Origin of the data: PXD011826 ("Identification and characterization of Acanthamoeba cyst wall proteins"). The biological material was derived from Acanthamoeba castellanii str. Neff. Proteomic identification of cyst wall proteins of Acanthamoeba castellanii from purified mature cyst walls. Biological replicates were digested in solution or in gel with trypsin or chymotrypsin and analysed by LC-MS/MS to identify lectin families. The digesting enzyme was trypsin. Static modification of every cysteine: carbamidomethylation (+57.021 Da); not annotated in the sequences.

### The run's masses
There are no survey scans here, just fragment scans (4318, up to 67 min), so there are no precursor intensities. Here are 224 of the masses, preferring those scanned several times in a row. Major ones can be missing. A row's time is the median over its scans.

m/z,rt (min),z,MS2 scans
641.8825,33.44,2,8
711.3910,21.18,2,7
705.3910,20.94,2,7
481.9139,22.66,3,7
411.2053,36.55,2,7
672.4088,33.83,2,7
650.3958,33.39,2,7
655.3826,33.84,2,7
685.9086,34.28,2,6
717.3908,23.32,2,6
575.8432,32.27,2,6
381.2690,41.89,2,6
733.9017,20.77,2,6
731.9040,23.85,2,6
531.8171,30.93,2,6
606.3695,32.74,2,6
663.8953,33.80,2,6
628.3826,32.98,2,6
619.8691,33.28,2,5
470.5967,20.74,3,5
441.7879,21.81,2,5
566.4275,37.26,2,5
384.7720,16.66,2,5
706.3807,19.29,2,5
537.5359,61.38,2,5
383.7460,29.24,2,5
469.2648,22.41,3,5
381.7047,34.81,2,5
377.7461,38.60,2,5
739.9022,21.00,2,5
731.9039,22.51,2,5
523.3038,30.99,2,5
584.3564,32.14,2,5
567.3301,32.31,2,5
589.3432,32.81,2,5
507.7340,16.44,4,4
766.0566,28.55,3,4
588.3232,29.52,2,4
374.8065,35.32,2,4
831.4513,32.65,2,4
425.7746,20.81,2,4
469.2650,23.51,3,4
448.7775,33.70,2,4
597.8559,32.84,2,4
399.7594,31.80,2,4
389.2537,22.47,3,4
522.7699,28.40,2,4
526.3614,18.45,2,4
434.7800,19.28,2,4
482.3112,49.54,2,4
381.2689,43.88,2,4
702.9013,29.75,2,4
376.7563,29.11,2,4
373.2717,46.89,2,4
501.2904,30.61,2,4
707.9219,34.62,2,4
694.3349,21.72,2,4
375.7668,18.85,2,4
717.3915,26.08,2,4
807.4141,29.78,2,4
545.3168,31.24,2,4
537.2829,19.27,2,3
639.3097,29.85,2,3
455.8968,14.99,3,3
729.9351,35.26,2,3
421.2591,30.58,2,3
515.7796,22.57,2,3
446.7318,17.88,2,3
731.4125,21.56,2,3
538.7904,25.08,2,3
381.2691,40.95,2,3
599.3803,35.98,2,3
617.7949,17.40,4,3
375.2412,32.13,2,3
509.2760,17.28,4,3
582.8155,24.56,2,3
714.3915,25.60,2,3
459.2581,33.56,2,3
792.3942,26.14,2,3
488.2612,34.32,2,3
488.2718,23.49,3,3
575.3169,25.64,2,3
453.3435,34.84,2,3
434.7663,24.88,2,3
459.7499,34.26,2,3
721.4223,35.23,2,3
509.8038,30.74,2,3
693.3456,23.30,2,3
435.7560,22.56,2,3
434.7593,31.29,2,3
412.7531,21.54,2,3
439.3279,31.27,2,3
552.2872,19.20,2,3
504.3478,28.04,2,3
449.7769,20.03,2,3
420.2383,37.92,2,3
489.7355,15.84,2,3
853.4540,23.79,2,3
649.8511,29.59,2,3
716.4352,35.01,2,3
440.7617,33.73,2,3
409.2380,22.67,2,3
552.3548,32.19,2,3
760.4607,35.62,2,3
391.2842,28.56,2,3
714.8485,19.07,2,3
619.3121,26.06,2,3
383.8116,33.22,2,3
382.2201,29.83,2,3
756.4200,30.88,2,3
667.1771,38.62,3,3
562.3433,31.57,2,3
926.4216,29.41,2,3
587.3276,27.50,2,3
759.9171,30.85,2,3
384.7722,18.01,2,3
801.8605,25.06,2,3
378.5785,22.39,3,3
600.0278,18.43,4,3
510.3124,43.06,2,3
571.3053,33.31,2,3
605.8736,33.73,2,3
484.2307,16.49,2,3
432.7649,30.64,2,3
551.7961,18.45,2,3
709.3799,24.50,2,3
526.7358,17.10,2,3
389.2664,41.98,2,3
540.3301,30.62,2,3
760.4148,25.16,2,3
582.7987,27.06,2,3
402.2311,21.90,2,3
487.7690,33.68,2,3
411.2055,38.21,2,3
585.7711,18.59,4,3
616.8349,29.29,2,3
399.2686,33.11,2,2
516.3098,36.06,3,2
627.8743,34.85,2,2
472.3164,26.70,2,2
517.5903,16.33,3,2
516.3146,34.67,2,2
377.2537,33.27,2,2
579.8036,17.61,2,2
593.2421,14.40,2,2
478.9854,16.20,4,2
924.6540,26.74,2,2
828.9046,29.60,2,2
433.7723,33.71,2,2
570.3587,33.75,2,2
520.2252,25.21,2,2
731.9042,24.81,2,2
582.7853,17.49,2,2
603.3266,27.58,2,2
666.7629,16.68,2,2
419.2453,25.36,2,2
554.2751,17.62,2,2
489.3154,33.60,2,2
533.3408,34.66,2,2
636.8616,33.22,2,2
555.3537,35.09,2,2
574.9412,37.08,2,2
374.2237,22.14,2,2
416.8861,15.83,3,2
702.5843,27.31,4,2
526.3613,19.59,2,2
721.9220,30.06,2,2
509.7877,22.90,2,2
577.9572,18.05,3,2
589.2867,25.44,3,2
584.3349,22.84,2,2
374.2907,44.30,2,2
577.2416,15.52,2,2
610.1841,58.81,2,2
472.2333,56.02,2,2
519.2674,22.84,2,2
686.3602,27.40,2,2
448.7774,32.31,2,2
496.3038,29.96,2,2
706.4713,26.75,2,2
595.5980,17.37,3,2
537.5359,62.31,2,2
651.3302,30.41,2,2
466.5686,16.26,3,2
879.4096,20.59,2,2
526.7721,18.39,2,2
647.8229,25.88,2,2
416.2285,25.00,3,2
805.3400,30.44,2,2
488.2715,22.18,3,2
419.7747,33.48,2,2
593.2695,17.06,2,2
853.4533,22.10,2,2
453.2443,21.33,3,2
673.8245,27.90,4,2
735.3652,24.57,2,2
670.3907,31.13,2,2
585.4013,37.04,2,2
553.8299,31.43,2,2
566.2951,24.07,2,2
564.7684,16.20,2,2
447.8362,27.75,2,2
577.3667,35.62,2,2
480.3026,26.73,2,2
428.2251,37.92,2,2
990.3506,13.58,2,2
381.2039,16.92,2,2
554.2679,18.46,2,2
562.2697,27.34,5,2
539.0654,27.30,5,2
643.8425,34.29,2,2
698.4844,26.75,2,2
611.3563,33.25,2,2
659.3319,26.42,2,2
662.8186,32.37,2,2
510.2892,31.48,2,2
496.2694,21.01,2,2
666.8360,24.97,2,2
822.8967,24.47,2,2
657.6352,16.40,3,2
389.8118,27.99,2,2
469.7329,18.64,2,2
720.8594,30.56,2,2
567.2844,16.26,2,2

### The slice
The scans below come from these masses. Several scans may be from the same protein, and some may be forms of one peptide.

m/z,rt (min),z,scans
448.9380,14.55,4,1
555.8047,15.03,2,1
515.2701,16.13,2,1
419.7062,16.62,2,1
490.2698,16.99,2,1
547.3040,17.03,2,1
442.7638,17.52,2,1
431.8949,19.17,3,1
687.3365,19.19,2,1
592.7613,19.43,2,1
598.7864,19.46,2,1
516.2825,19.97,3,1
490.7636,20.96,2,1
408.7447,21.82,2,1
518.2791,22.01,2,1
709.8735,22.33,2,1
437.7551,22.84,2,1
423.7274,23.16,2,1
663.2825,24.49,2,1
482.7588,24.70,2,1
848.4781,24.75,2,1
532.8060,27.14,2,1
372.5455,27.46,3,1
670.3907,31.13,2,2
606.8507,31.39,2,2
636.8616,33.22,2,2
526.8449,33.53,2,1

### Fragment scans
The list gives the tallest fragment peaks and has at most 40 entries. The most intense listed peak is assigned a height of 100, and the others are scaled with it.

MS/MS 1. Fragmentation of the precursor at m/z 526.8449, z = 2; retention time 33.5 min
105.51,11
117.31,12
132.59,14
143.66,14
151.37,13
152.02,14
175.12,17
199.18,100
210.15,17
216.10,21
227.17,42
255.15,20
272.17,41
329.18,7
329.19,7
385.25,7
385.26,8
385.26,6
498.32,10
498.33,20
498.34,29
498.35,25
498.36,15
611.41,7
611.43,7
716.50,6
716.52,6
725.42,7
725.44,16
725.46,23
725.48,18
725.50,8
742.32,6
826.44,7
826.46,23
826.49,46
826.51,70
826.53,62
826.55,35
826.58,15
Peak assignments: 175.12 -> y(1); 272.17 -> y(2); 385.26 -> y(3); 498.34 -> y(4); 611.43 -> y(5); 725.46 -> y(6); 826.51 -> y(7); 227.17 -> b(2); 255.15 -> y(2)-NH3; 199.18 -> a(2); 216.10 -> int(TN); 329.18 -> int(LTN)
Proposed peptide: LLTNLLLPR
Certainty: confident
Protein: Oxidoreductase, short chain dehydrogenase/reductase superfamily protein (ACA1_387740, L8GE81)

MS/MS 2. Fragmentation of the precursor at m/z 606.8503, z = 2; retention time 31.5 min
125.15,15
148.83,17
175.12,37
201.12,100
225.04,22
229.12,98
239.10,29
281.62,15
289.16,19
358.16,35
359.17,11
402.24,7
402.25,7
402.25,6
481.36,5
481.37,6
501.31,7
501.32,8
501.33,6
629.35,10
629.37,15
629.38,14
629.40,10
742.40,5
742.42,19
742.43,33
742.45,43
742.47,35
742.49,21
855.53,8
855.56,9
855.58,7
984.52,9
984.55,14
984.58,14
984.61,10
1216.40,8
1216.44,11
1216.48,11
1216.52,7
Peak assignments: 175.12 -> y(1); 289.16 -> y(2); 402.25 -> y(3); 501.32 -> y(4); 629.37 -> y(5); 742.45 -> y(6); 855.53 -> y(7); 984.58 -> y(8); 229.12 -> b(2); 358.16 -> b(3); 201.12 -> a(2)
Proposed peptide: VEELLQVLNR
Certainty: confident
Protein: Arp2/3 complex 34 kDa subunit (ACA1_066000, L8GWZ2)

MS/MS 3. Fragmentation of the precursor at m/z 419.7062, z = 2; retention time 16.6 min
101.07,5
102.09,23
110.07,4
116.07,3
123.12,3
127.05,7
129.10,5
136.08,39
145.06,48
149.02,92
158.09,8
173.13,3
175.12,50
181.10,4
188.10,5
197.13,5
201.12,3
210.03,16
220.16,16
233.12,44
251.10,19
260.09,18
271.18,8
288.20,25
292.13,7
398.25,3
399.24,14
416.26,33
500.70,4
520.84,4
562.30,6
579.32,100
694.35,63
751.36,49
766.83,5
Peak assignments: 175.12 -> y(1); 288.20 -> y(2); 416.26 -> y(3); 579.32 -> y(4); 694.35 -> y(5); 145.06 -> b(2); 260.09 -> b(3); 158.09 -> y(1)-NH3; 271.18 -> y(2)-NH3; 398.25 -> y(3)-H2O; 399.24 -> y(3)-NH3; 562.30 -> y(4)-NH3; 127.05 -> b(2)-H2O; 292.13 -> int(YQ); 101.07 -> immonium Q; 136.08 -> immonium Y
Proposed peptide: SGDYQLR
Certainty: confident
Protein: Adaptorrelated protein complex 1, mu 1 subunit isoform 10, putative (ACA1_174330, L8HHT4)

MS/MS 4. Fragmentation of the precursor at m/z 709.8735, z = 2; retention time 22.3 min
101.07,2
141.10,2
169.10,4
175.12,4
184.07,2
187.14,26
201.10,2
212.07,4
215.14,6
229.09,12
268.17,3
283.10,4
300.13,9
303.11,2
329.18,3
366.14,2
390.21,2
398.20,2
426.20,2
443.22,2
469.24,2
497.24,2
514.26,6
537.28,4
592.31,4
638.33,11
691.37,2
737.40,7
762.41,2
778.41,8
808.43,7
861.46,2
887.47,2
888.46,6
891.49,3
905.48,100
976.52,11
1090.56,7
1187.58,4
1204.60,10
Peak assignments: 175.12 -> y(1); 390.21 -> y(3); 537.28 -> y(4); 638.33 -> y(5); 737.40 -> y(6); 808.43 -> y(7); 905.48 -> y(8); 976.52 -> y(9); 1090.56 -> y(10); 1204.60 -> y(11); 215.14 -> b(2); 329.18 -> b(3); 443.22 -> b(4); 514.26 -> b(5); 887.47 -> y(8)-H2O; 888.46 -> y(8)-NH3; 1187.58 -> y(11)-NH3; 426.20 -> b(4)-NH3; 497.24 -> b(5)-NH3; 187.14 -> a(2); 141.10 -> int(AP-CO); 169.10 -> int(AP); 201.10 -> int(NN-CO); 229.09 -> int(NN); 268.17 -> int(PAV); 300.13 -> int(NNA)
Proposed peptide: TINNAPAVTFSQR
Certainty: confident
Protein: Arp2/3 complex 34 kDa subunit (ACA1_066000, L8GWZ2)

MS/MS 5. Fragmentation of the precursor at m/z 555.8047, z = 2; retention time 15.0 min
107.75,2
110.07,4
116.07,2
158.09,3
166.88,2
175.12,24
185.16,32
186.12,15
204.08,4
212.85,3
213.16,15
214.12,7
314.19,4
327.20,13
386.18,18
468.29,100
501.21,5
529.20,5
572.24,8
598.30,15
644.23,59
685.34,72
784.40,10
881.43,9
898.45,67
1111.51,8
Peak assignments: 175.12 -> y(1); 598.30 -> y(5); 685.34 -> y(6); 784.40 -> y(7); 898.45 -> y(8); 213.16 -> b(2); 327.20 -> b(3); 158.09 -> y(1)-NH3; 881.43 -> y(8)-NH3; 185.16 -> a(2); 186.12 -> int(VN-CO); 214.12 -> int(VN); 110.07 -> immonium H
Proposed peptide: IVNVSSQAHR
Certainty: probable
Protein: Oxidoreductase, short chain dehydrogenase/reductase superfamily protein (ACA1_387740, L8GE81)

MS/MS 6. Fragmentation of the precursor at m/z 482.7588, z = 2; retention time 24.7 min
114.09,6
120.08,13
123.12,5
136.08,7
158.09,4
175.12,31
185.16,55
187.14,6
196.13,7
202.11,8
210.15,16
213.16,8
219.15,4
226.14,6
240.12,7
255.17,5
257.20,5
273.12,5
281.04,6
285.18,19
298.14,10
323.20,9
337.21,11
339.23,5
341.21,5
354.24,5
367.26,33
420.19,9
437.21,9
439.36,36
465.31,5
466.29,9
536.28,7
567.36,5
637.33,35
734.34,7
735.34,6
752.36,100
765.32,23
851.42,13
Peak assignments: 175.12 -> y(1); 437.21 -> y(3); 536.28 -> y(4); 637.33 -> y(5); 752.36 -> y(6); 213.16 -> b(2); 158.09 -> y(1)-NH3; 273.12 -> y(2)-NH3; 420.19 -> y(3)-NH3; 734.34 -> y(6)-H2O; 735.34 -> y(6)-NH3; 185.16 -> a(2); 120.08 -> immonium F
Proposed peptide: LVDTVFDR
Certainty: confident
Protein: Proteasome 26S subunit, nonATPase, 1, putative (ACA1_128490, L8GVI7)

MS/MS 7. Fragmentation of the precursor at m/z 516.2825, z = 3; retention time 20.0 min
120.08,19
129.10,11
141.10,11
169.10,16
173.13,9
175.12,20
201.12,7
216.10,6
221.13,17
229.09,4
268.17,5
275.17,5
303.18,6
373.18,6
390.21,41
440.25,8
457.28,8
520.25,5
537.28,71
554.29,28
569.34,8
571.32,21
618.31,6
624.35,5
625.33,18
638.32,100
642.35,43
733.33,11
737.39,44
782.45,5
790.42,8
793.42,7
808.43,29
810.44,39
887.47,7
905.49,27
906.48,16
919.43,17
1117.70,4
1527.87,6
Relative to scan 4, this peptide measures about 128.09 Da heavier. The peaks in common include scan 4's y(1), y(3), y(4), y(5), y(6), y(7) and y(8). Moved by the same mass: scan 4's b(3) to 457.28 (b(4) here), b(4) to 571.32 (b(5) here), b(5) to 642.35 (b(6) here).
Peak assignments: 175.12 -> y(1); 303.18 -> y(2); 390.21 -> y(3); 537.28 -> y(4); 638.32 -> y(5); 737.39 -> y(6); 808.43 -> y(7); 905.49 -> y(8); 457.28 -> b(4); 571.32 -> b(5); 642.35 -> b(6); 810.44 -> b(8); 373.18 -> y(3)-NH3; 520.25 -> y(4)-NH3; 790.42 -> y(7)-H2O; 887.47 -> y(8)-H2O; 440.25 -> b(4)-NH3; 554.29 -> b(5)-NH3; 624.35 -> b(6)-H2O; 625.33 -> b(6)-NH3; 793.42 -> b(8)-NH3; 782.45 -> a(8); 141.10 -> int(AP-CO); 169.10 -> int(AP); 173.13 -> int(VT-CO); 201.12 -> int(VT); 216.10 -> int(SQ); 229.09 -> int(NN); 268.17 -> int(PAV); 120.08 -> immonium F
Proposed peptide: KTINNAPAVTFSQR
Certainty: confident
Protein: Arp2/3 complex 34 kDa subunit (ACA1_066000, L8GWZ2)

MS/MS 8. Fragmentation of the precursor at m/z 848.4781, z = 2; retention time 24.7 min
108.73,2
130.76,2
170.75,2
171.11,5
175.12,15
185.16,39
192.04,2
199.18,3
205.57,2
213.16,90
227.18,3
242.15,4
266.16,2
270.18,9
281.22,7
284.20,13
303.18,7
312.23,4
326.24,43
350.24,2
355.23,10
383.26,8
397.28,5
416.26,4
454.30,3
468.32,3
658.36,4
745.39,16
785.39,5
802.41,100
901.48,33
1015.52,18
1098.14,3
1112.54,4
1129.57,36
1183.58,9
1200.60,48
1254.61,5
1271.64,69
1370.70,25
Peak assignments: 175.12 -> y(1); 303.18 -> y(2); 416.26 -> y(3); 658.36 -> y(5); 745.39 -> y(6); 802.41 -> y(7); 901.48 -> y(8); 1015.52 -> y(9); 1129.57 -> y(10); 1200.60 -> y(11); 1271.64 -> y(12); 1370.70 -> y(13); 213.16 -> b(2); 326.24 -> b(3); 785.39 -> y(7)-NH3; 1112.54 -> y(10)-NH3; 1183.58 -> y(11)-NH3; 1254.61 -> y(12)-NH3; 185.16 -> a(2); 171.11 -> int(VA); 199.18 -> int(LI-CO); 227.18 -> int(LI); 242.15 -> int(QL); 284.20 -> int(IVA); 355.23 -> int(IVAA); 397.28 -> int(LIVA)
Proposed peptide: VLIVAANNVGSNQLQR
Certainty: confident
Protein: Ribosomal protein L10, putative (ACA1_271380, L8GPQ3)

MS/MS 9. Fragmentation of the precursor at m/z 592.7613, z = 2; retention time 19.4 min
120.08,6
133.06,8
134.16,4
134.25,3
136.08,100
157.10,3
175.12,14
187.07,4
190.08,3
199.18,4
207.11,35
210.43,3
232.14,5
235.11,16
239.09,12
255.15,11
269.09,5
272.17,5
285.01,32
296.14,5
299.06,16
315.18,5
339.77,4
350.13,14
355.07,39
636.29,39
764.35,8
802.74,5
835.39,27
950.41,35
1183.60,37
Peak assignments: 175.12 -> y(1); 272.17 -> y(2); 636.29 -> y(5); 764.35 -> y(6); 835.39 -> y(7); 950.41 -> y(8); 235.11 -> b(2); 350.13 -> b(3); 255.15 -> y(2)-NH3; 207.11 -> a(2); 187.07 -> int(AD); 120.08 -> immonium F; 136.08 -> immonium Y
Proposed peptide: YADAQGCFPR
Certainty: confident
Protein: Uncharacterized protein (ACA1_074730, L8HHH3)

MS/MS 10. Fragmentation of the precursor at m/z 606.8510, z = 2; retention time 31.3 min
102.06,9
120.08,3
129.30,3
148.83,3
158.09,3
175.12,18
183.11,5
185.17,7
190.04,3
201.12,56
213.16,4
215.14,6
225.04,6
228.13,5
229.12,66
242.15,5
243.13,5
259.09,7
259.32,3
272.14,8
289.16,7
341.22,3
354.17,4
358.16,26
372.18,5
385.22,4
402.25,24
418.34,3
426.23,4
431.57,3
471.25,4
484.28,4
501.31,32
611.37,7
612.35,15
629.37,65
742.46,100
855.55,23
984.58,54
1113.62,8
Same precursor as scan 2 and at about the same time. The peaks in common include that scan's y(1), y(2), y(3), y(4), y(5), y(6), y(7) and y(8).
Peak assignments: 175.12 -> y(1); 289.16 -> y(2); 402.25 -> y(3); 501.31 -> y(4); 629.37 -> y(5); 742.46 -> y(6); 855.55 -> y(7); 984.58 -> y(8); 1113.62 -> y(9); 229.12 -> b(2); 358.16 -> b(3); 471.25 -> b(4); 158.09 -> y(1)-NH3; 272.14 -> y(2)-NH3; 385.22 -> y(3)-NH3; 484.28 -> y(4)-NH3; 612.35 -> y(5)-NH3; 201.12 -> a(2); 185.17 -> int(VL-CO); 213.16 -> int(VL); 215.14 -> int(EL-CO); 228.13 -> int(QV); 242.15 -> int(LQ); 243.13 -> int(EL); 259.09 -> int(EE); 341.22 -> int(LQV); 354.17 -> int(EEL-H2O); 372.18 -> int(EEL); 102.06 -> immonium E
Proposed peptide: VEELLQVLNR
Certainty: confident
Protein: Arp2/3 complex 34 kDa subunit (ACA1_066000, L8GWZ2)

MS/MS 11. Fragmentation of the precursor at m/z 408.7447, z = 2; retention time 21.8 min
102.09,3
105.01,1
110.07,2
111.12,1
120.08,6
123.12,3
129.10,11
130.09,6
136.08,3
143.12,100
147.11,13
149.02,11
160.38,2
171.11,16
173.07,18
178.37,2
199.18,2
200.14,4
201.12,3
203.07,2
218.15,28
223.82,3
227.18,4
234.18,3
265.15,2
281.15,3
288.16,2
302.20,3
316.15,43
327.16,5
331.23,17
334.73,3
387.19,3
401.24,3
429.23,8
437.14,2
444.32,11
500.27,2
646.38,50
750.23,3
Peak assignments: 147.11 -> y(1); 218.15 -> y(2); 331.23 -> y(3); 444.32 -> y(4); 646.38 -> y(6); 171.11 -> b(2); 129.10 -> y(1)-H2O; 130.09 -> y(1)-NH3; 200.14 -> y(2)-H2O; 201.12 -> y(2)-NH3; 143.12 -> a(2); 199.18 -> int(IL-CO); 203.07 -> int(SD); 227.18 -> int(IL); 316.15 -> int(SDI); 429.23 -> int(SDIL)
Proposed peptide: AVSDILAK
Certainty: probable
Protein: Proteasome 26S subunit, nonATPase, 1, putative (ACA1_128490, L8GVI7)

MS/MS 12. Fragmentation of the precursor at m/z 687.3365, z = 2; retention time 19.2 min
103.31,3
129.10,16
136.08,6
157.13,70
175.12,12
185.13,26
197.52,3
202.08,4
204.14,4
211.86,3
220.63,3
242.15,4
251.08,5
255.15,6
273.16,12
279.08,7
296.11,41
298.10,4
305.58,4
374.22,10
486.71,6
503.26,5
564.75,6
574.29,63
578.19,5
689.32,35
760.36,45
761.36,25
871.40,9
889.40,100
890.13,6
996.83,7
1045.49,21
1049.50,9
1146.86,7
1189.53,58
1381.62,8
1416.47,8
Peak assignments: 175.12 -> y(1); 374.22 -> y(3); 503.26 -> y(4); 574.29 -> y(5); 689.32 -> y(6); 760.36 -> y(7); 889.40 -> y(8); 1045.49 -> y(10); 1189.53 -> y(12); 185.13 -> b(2); 242.15 -> b(3); 871.40 -> y(8)-H2O; 157.13 -> a(2); 202.08 -> int(GSG)
Proposed peptide: AIGSGVEADAEQAR
Certainty: confident
Protein: Proteasome 26S subunit, nonATPase, 1, putative (ACA1_128490, L8GVI7)

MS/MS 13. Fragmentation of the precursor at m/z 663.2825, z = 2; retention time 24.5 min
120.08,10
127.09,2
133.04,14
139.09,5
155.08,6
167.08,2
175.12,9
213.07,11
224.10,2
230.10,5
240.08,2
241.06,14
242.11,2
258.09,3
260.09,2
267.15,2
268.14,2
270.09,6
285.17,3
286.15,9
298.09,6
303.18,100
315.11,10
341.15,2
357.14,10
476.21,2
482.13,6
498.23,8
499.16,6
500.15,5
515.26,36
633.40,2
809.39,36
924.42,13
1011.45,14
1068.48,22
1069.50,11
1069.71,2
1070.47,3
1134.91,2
Peak assignments: 175.12 -> y(1); 303.18 -> y(2); 515.26 -> y(4); 809.39 -> y(6); 924.42 -> y(7); 1011.45 -> y(8); 1068.48 -> y(9); 258.09 -> b(2); 315.11 -> b(3); 285.17 -> y(2)-H2O; 286.15 -> y(2)-NH3; 498.23 -> y(4)-NH3; 240.08 -> b(2)-H2O; 499.16 -> b(5)-H2O; 133.04 -> a(1); 230.10 -> a(2); 127.09 -> int(PG-CO); 155.08 -> int(PG); 224.10 -> int(PGS-H2O); 242.11 -> int(PGS); 260.09 -> int(GSD); 341.15 -> int(PDQ); 357.14 -> int(PGSD); 120.08 -> immonium F
Proposed peptide: CPGSDFFPDQR
Certainty: confident
Protein: Uncharacterized protein (ACA1_074730, L8HHH3)

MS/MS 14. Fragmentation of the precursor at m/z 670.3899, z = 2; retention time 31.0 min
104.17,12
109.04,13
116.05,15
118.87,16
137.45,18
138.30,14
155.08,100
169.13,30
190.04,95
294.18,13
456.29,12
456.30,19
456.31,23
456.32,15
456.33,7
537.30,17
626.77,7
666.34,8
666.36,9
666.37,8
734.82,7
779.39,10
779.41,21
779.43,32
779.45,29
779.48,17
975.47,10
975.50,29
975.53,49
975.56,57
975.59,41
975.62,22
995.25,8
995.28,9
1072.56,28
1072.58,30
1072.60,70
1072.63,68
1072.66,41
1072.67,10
Peak assignments: 666.36 -> y(5); 779.43 -> y(6); 975.56 -> y(8); 1072.63 -> y(9); 155.08 -> b(2); 294.18 -> int(PPV)
Proposed peptide: PGLPPVITINYR
Certainty: likely
Protein: Arp2/3 complex 34 kDa subunit (ACA1_066000, L8GWZ2), if the peptide is right

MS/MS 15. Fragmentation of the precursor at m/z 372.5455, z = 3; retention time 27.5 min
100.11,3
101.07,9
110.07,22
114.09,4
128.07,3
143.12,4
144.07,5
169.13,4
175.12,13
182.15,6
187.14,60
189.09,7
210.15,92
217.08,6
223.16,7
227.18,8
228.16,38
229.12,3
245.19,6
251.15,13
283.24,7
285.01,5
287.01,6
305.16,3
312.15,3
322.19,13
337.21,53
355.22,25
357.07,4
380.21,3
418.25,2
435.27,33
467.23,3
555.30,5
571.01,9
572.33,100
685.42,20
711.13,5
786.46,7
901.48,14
Peak assignments: 175.12 -> y(1); 322.19 -> y(2); 435.27 -> y(3); 572.33 -> y(4); 685.42 -> y(5); 786.46 -> y(6); 901.48 -> y(7); 305.16 -> y(2)-NH3; 418.25 -> y(3)-NH3; 555.30 -> y(4)-NH3; 312.15 -> b(3)-H2O; 187.14 -> a(2); 189.09 -> int(DT-CO); 217.08 -> int(DT); 223.16 -> int(IH-CO); 229.12 -> int(ID); 251.15 -> int(IH); 467.23 -> int(DTIH); 110.07 -> immonium H
Proposed peptide: TIDTIHLFR
Certainty: confident
Protein: Arp2/3 complex 34 kDa subunit (ACA1_066000, L8GWZ2)

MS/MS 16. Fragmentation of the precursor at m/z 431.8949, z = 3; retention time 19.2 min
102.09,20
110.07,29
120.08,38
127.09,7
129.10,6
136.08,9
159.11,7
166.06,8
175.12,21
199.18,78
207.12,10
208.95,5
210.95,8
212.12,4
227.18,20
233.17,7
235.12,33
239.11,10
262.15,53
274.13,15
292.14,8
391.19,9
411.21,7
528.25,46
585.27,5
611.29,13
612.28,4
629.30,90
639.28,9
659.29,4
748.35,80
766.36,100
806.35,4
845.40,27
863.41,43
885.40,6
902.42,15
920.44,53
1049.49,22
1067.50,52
Peak assignments: 175.12 -> y(1); 262.15 -> y(2); 391.19 -> y(3); 528.25 -> y(4); 629.30 -> y(5); 766.36 -> y(6); 863.41 -> y(7); 920.44 -> y(8); 1067.50 -> y(9); 227.18 -> b(2); 611.29 -> y(5)-H2O; 612.28 -> y(5)-NH3; 748.35 -> y(6)-H2O; 845.40 -> y(7)-H2O; 902.42 -> y(8)-H2O; 1049.49 -> y(9)-H2O; 199.18 -> a(2); 207.12 -> int(PH-CO); 235.12 -> int(PH); 239.11 -> int(HT); 292.14 -> int(GPH); 110.07 -> immonium H; 120.08 -> immonium F
Proposed peptide: LLFGPHTHESR
Certainty: confident
Protein: Arp2/3 complex 34 kDa subunit (ACA1_066000, L8GWZ2)

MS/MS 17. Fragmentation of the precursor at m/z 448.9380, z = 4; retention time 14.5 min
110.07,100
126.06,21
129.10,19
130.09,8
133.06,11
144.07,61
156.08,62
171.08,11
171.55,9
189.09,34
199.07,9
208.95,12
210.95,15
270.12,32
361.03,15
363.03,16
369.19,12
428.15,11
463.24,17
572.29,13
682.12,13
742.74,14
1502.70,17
Peak assignments: 189.09 -> y(3)(2+); 129.10 -> y(1)-H2O; 130.09 -> y(1)-NH3
Proposed peptide: YSDGNSYEGEWKDDK
Certainty: possible
Protein: RhoGEF domain containing protein (ACA1_096360, L8GIQ6), if the peptide is right

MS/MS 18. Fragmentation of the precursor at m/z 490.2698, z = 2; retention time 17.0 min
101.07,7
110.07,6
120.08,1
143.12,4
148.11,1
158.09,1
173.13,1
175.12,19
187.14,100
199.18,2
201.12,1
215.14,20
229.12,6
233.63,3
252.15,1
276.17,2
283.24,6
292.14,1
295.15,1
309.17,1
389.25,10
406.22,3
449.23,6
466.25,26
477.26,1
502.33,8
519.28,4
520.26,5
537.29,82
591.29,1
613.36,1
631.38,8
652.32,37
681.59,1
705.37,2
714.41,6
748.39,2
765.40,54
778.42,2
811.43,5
Peak assignments: 175.12 -> y(1); 466.25 -> y(4); 233.63 -> y(4)(2+); 537.29 -> y(5); 652.32 -> y(6); 765.40 -> y(7); 215.14 -> b(2); 158.09 -> y(1)-NH3; 295.15 -> y(2)-NH3; 449.23 -> y(4)-NH3; 520.26 -> y(5)-NH3; 187.14 -> a(2); 201.12 -> int(ID-CO); 229.12 -> int(ID); 292.14 -> int(PGH); 110.07 -> immonium H
Proposed peptide: TIIDAPGHR
Certainty: confident
Protein: Elongation factor 1-alpha, putative (ACA1_200430, L8H5K2)

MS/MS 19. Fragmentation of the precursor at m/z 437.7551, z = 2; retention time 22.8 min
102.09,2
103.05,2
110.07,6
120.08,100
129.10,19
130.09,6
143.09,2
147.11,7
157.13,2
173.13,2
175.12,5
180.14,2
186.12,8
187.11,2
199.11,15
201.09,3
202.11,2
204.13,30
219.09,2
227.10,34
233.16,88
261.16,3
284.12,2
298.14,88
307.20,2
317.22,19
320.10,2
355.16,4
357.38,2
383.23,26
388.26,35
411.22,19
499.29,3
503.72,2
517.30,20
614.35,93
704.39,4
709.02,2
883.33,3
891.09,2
Peak assignments: 147.11 -> y(1); 204.13 -> y(2); 317.22 -> y(3); 388.26 -> y(4); 517.30 -> y(5); 614.35 -> y(6); 261.16 -> b(2); 129.10 -> y(1)-H2O; 130.09 -> y(1)-NH3; 186.12 -> y(2)-H2O; 187.11 -> y(2)-NH3; 499.29 -> y(5)-H2O; 233.16 -> a(2); 199.11 -> int(PE-CO); 201.09 -> int(EA); 227.10 -> int(PE); 298.14 -> int(PEA); 411.22 -> int(IPEA); 120.08 -> immonium F
Proposed peptide: FIPEAIGK
Certainty: confident
Protein: Small ribosomal subunit protein eS1 (ACA1_220040, L8GQT3)

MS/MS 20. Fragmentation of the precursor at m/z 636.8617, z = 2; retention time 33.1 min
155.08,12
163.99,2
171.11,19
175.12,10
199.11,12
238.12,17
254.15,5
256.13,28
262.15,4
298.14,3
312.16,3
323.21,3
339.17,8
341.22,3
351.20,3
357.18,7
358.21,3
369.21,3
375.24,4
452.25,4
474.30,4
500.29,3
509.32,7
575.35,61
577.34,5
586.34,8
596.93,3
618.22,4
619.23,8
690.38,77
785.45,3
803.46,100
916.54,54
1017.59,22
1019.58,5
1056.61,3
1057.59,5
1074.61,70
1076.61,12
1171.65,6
Peak assignments: 175.12 -> y(1); 262.15 -> y(2); 375.24 -> y(3); 474.30 -> y(4); 575.35 -> y(5); 690.38 -> y(6); 803.46 -> y(7); 916.54 -> y(8); 1017.59 -> y(9); 1074.61 -> y(10); 1171.65 -> y(11); 586.34 -> y(11)(2+); 199.11 -> b(2); 256.13 -> b(3); 357.18 -> b(4); 358.21 -> y(3)-NH3; 785.45 -> y(7)-H2O; 1056.61 -> y(10)-H2O; 1057.59 -> y(10)-NH3; 577.34 -> y(11)-H2O(2+); 238.12 -> b(3)-H2O; 339.17 -> b(4)-H2O; 452.25 -> b(5)-H2O; 171.11 -> a(2); 155.08 -> int(PG); 369.21 -> int(PGTL)
Proposed peptide: TPGTLLDTVLSR
Certainty: confident
Protein: Uncharacterized protein (ACA1_131600, L8GMG8)

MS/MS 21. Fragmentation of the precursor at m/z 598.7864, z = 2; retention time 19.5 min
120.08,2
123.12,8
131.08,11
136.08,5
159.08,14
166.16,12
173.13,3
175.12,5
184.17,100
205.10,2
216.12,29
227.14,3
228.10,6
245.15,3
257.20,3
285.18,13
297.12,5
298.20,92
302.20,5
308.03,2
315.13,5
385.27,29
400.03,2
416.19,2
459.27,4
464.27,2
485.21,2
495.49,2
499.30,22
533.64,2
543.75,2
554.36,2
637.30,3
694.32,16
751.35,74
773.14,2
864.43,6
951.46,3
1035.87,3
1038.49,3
Peak assignments: no assignments
Proposed peptide: unassigned

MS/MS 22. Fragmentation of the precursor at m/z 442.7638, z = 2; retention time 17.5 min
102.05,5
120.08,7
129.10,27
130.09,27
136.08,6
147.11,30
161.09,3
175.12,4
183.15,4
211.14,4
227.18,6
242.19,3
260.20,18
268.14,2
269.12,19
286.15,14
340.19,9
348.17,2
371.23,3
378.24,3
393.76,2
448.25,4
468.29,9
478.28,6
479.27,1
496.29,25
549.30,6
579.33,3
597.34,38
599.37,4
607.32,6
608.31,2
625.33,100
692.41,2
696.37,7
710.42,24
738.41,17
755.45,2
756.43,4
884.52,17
Peak assignments: 147.11 -> y(1); 260.20 -> y(2); 378.24 -> y(6)(2+); 286.15 -> b(2); 496.29 -> b(4); 625.33 -> b(5); 738.41 -> b(6); 129.10 -> y(1)-H2O; 130.09 -> y(1)-NH3; 242.19 -> y(2)-H2O; 371.23 -> y(3)-H2O; 268.14 -> b(2)-H2O; 269.12 -> b(2)-NH3; 478.28 -> b(4)-H2O; 607.32 -> b(5)-H2O; 608.31 -> b(5)-NH3; 102.05 -> a(1); 468.29 -> a(4); 597.34 -> a(5); 710.42 -> a(6); 884.52 -> parent; 183.15 -> int(PL-CO); 211.14 -> int(PL); 340.19 -> int(PLE)
Proposed peptide: ERPLELK
Certainty: confident
Protein: Arp2/3 complex 34 kDa subunit (ACA1_066000, L8GWZ2)

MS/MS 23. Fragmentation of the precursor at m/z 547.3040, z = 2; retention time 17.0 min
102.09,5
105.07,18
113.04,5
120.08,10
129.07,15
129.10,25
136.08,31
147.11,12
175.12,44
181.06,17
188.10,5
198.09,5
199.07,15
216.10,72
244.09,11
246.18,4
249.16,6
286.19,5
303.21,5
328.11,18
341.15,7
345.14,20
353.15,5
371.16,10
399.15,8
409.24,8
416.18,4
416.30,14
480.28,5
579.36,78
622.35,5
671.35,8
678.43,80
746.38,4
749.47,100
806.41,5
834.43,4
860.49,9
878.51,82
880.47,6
Peak assignments: 175.12 -> y(1); 303.21 -> y(2); 416.30 -> y(3); 579.36 -> y(4); 678.43 -> y(5); 749.47 -> y(6); 878.51 -> y(7); 216.10 -> b(2); 345.14 -> b(3); 416.18 -> b(4); 286.19 -> y(2)-NH3; 860.49 -> y(7)-H2O; 198.09 -> b(2)-H2O; 199.07 -> b(2)-NH3; 328.11 -> b(3)-NH3; 399.15 -> b(4)-NH3; 188.10 -> a(2); 244.09 -> int(NE); 136.08 -> immonium Y
Proposed peptide: TNEAVYLKR
Certainty: confident
Protein: Arp2/3 complex 34 kDa subunit (ACA1_066000, L8GWZ2)

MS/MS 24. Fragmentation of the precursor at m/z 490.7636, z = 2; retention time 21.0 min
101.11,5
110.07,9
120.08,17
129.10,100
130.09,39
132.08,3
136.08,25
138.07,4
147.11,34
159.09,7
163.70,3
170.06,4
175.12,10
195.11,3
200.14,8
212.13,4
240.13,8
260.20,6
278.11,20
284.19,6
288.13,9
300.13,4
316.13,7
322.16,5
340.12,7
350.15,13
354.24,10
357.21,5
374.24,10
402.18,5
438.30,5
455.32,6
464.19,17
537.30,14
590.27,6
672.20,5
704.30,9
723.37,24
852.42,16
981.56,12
Peak assignments: 147.11 -> y(1); 260.20 -> y(2); 374.24 -> y(3); 537.30 -> y(4); 723.37 -> y(5); 852.42 -> y(6); 129.10 -> y(1)-H2O; 130.09 -> y(1)-NH3; 357.21 -> y(3)-NH3; 240.13 -> b(2)-H2O; 590.27 -> b(4)-NH3; 704.30 -> b(5)-NH3; 101.11 -> a(1); 278.11 -> int(YN); 288.13 -> int(EW-CO); 316.13 -> int(EW); 322.16 -> int(WY-CO); 350.15 -> int(WY); 464.19 -> int(WYN); 136.08 -> immonium Y; 159.09 -> immonium W
Proposed peptide: KEWYNIK
Certainty: confident
Protein: Small ribosomal subunit protein eS1 (ACA1_220040, L8GQT3)

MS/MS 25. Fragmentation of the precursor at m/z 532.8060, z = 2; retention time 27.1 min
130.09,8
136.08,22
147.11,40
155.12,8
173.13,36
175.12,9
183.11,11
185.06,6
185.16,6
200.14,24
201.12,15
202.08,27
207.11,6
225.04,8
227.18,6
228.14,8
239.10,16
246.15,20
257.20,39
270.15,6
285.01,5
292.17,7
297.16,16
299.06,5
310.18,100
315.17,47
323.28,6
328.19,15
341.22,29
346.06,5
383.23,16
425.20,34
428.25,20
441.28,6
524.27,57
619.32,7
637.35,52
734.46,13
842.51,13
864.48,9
Peak assignments: 147.11 -> y(1); 310.18 -> y(2); 425.20 -> y(3); 524.27 -> y(4); 637.35 -> y(5); 864.48 -> y(7); 201.12 -> b(2); 315.17 -> b(3); 428.25 -> b(4); 130.09 -> y(1)-NH3; 292.17 -> y(2)-H2O; 183.11 -> b(2)-H2O; 297.16 -> b(3)-H2O; 173.13 -> a(2); 200.14 -> int(NL-CO); 202.08 -> int(SN); 228.14 -> int(NL); 328.19 -> int(LVD); 341.22 -> int(NLL); 136.08 -> immonium Y
Proposed peptide: LSNLLVDYK
Certainty: probable
Protein: Ribosomal protein L10, putative (ACA1_271380, L8GPQ3)

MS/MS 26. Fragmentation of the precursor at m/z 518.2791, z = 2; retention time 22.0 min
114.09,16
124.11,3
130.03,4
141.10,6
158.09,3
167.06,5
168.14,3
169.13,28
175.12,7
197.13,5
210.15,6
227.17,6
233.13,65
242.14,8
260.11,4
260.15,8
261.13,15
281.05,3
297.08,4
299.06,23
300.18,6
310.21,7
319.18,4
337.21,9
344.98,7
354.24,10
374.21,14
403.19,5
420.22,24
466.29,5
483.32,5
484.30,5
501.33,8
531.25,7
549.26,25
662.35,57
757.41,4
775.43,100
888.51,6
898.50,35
Peak assignments: 175.12 -> y(1); 319.18 -> y(3); 420.22 -> y(4); 549.26 -> y(5); 662.35 -> y(6); 775.43 -> y(7); 888.51 -> y(8); 261.13 -> b(2); 374.21 -> b(3); 158.09 -> y(1)-NH3; 403.19 -> y(4)-NH3; 531.25 -> y(5)-H2O; 757.41 -> y(7)-H2O; 197.13 -> b(2)-CH4SO; 310.21 -> b(3)-CH4SO; 233.13 -> a(2); 227.17 -> int(IL)
Proposed peptide: M[+15.9949]ILLETGSR
Certainty: confident
Protein: Arp2/3 complex 34 kDa subunit (ACA1_066000, L8GWZ2)

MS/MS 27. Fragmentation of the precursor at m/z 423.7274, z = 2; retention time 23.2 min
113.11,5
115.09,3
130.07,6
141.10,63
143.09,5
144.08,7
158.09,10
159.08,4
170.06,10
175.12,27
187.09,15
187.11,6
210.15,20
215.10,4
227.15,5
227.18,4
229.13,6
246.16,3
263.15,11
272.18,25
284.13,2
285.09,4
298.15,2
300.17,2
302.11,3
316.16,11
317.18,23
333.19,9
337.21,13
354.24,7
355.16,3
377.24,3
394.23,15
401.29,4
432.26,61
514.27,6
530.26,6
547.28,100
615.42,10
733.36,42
Peak assignments: 175.12 -> y(1); 246.16 -> y(2); 333.19 -> y(3); 432.26 -> y(4); 547.28 -> y(5); 733.36 -> y(6); 300.17 -> b(2); 158.09 -> y(1)-NH3; 229.13 -> y(2)-NH3; 316.16 -> y(3)-NH3; 530.26 -> y(5)-NH3; 272.18 -> a(2); 159.08 -> int(SA); 187.11 -> int(VS); 215.10 -> int(DV)
Proposed peptide: LWDVSAR
Certainty: confident
Protein: Oxidoreductase, short chain dehydrogenase/reductase superfamily protein (ACA1_387740, L8GE81)

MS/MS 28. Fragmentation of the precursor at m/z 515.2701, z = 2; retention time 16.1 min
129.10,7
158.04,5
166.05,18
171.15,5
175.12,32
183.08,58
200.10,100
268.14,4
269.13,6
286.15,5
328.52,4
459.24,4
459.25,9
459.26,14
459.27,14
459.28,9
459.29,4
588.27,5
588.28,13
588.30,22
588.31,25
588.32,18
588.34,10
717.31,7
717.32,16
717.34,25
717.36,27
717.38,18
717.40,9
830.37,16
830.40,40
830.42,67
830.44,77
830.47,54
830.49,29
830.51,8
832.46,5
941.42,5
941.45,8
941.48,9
Peak assignments: 175.12 -> y(1); 459.26 -> y(4); 588.31 -> y(5); 717.36 -> y(6); 830.44 -> y(7); 200.10 -> b(2); 286.15 -> y(2)-NH3; 941.48 -> y(8)-NH3; 183.08 -> b(2)-NH3
Proposed peptide: AQLEEGVQR
Certainty: probable
Protein: Uncharacterized protein (ACA1_208120, L8GY60)

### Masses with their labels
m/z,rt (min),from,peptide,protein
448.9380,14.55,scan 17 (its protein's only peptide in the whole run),YSDGNSYEGEWKDDK (uncertain),"RhoGEF domain containing protein (L8GIQ6), if the peptide is right (rests on one peptide)"
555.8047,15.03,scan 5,IVNVSSQAHR,"Oxidoreductase, short chain dehydrogenase/reductase superfamily protein (L8GE81)"
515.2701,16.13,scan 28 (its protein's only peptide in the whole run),AQLEEGVQR,Uncharacterized protein (L8GY60) (rests on one peptide)
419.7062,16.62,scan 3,SGDYQLR,"Adaptorrelated protein complex 1, mu 1 subunit isoform 10, putative (L8HHT4)"
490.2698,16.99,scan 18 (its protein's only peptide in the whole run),TIIDAPGHR,"Elongation factor 1-alpha, putative (L8H5K2) (rests on one peptide)"
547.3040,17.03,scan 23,TNEAVYLKR,Arp2/3 complex 34 kDa subunit (L8GWZ2)
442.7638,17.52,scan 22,ERPLELK,Arp2/3 complex 34 kDa subunit (L8GWZ2)
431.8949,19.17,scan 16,LLFGPHTHESR,Arp2/3 complex 34 kDa subunit (L8GWZ2)
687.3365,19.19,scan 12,AIGSGVEADAEQAR,"Proteasome 26S subunit, nonATPase, 1, putative (L8GVI7)"
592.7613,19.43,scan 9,YADAQGCFPR,Uncharacterized protein (L8HHH3)
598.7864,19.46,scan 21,unlabelled,-
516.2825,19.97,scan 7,KTINNAPAVTFSQR,Arp2/3 complex 34 kDa subunit (L8GWZ2)
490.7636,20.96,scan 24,KEWYNIK,Small ribosomal subunit protein eS1 (L8GQT3)
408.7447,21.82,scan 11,AVSDILAK,"Proteasome 26S subunit, nonATPase, 1, putative (L8GVI7)"
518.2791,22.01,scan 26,M[+15.9949]ILLETGSR,Arp2/3 complex 34 kDa subunit (L8GWZ2)
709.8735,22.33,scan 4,TINNAPAVTFSQR,Arp2/3 complex 34 kDa subunit (L8GWZ2)
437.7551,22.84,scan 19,FIPEAIGK,Small ribosomal subunit protein eS1 (L8GQT3)
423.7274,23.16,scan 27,LWDVSAR,"Oxidoreductase, short chain dehydrogenase/reductase superfamily protein (L8GE81)"
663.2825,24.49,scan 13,CPGSDFFPDQR,Uncharacterized protein (L8HHH3)
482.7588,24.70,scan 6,LVDTVFDR,"Proteasome 26S subunit, nonATPase, 1, putative (L8GVI7)"
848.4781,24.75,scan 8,VLIVAANNVGSNQLQR,"Ribosomal protein L10, putative (L8GPQ3)"
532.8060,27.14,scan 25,LSNLLVDYK,"Ribosomal protein L10, putative (L8GPQ3)"
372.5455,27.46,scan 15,TIDTIHLFR,Arp2/3 complex 34 kDa subunit (L8GWZ2)
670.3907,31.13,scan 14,PGLPPVITINYR (uncertain),"Arp2/3 complex 34 kDa subunit (L8GWZ2), if the peptide is right"
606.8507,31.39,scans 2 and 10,VEELLQVLNR,Arp2/3 complex 34 kDa subunit (L8GWZ2)
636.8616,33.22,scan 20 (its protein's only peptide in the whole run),TPGTLLDTVLSR,Uncharacterized protein (L8GMG8) (rests on one peptide)
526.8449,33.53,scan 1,LLTNLLLPR,"Oxidoreductase, short chain dehydrogenase/reductase superfamily protein (L8GE81)"

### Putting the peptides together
- Scans 1, 5 and 27: 3 peptides of Oxidoreductase, short chain dehydrogenase/reductase superfamily protein (ACA1_387740, L8GE81). These scans cover residues 148-156, 165-174 and 409-415 of its 424 residues.
- Scans 2, 4, 7, 10, 15, 16, 22, 23 and 26: 8 peptides of Arp2/3 complex 34 kDa subunit (ACA1_066000, L8GWZ2). These scans cover residues 1-9, 140-148, 182-202, 219-229, 233-241 and 263-272 of its 293 residues. Scan 14 may belong here too.
- Scans 6, 11 and 12: 3 peptides of Proteasome 26S subunit, nonATPase, 1, putative (ACA1_128490, L8GVI7). These scans cover residues 133-140, 227-234 and 268-281 of its 982 residues.
- Scans 8 and 25: 2 peptides of Ribosomal protein L10, putative (ACA1_271380, L8GPQ3). These scans cover residues 18-26 and 28-43 of its 329 residues.
- Scans 9 and 13: 2 peptides of Uncharacterized protein (ACA1_074730, L8HHH3). These scans cover residues 23-33 and 46-55 of its 187 residues.
- Scans 19 and 24: 2 peptides of Small ribosomal subunit protein eS1 (ACA1_220040, L8GQT3). These scans cover residues 28-34 and 189-196 of its 259 residues.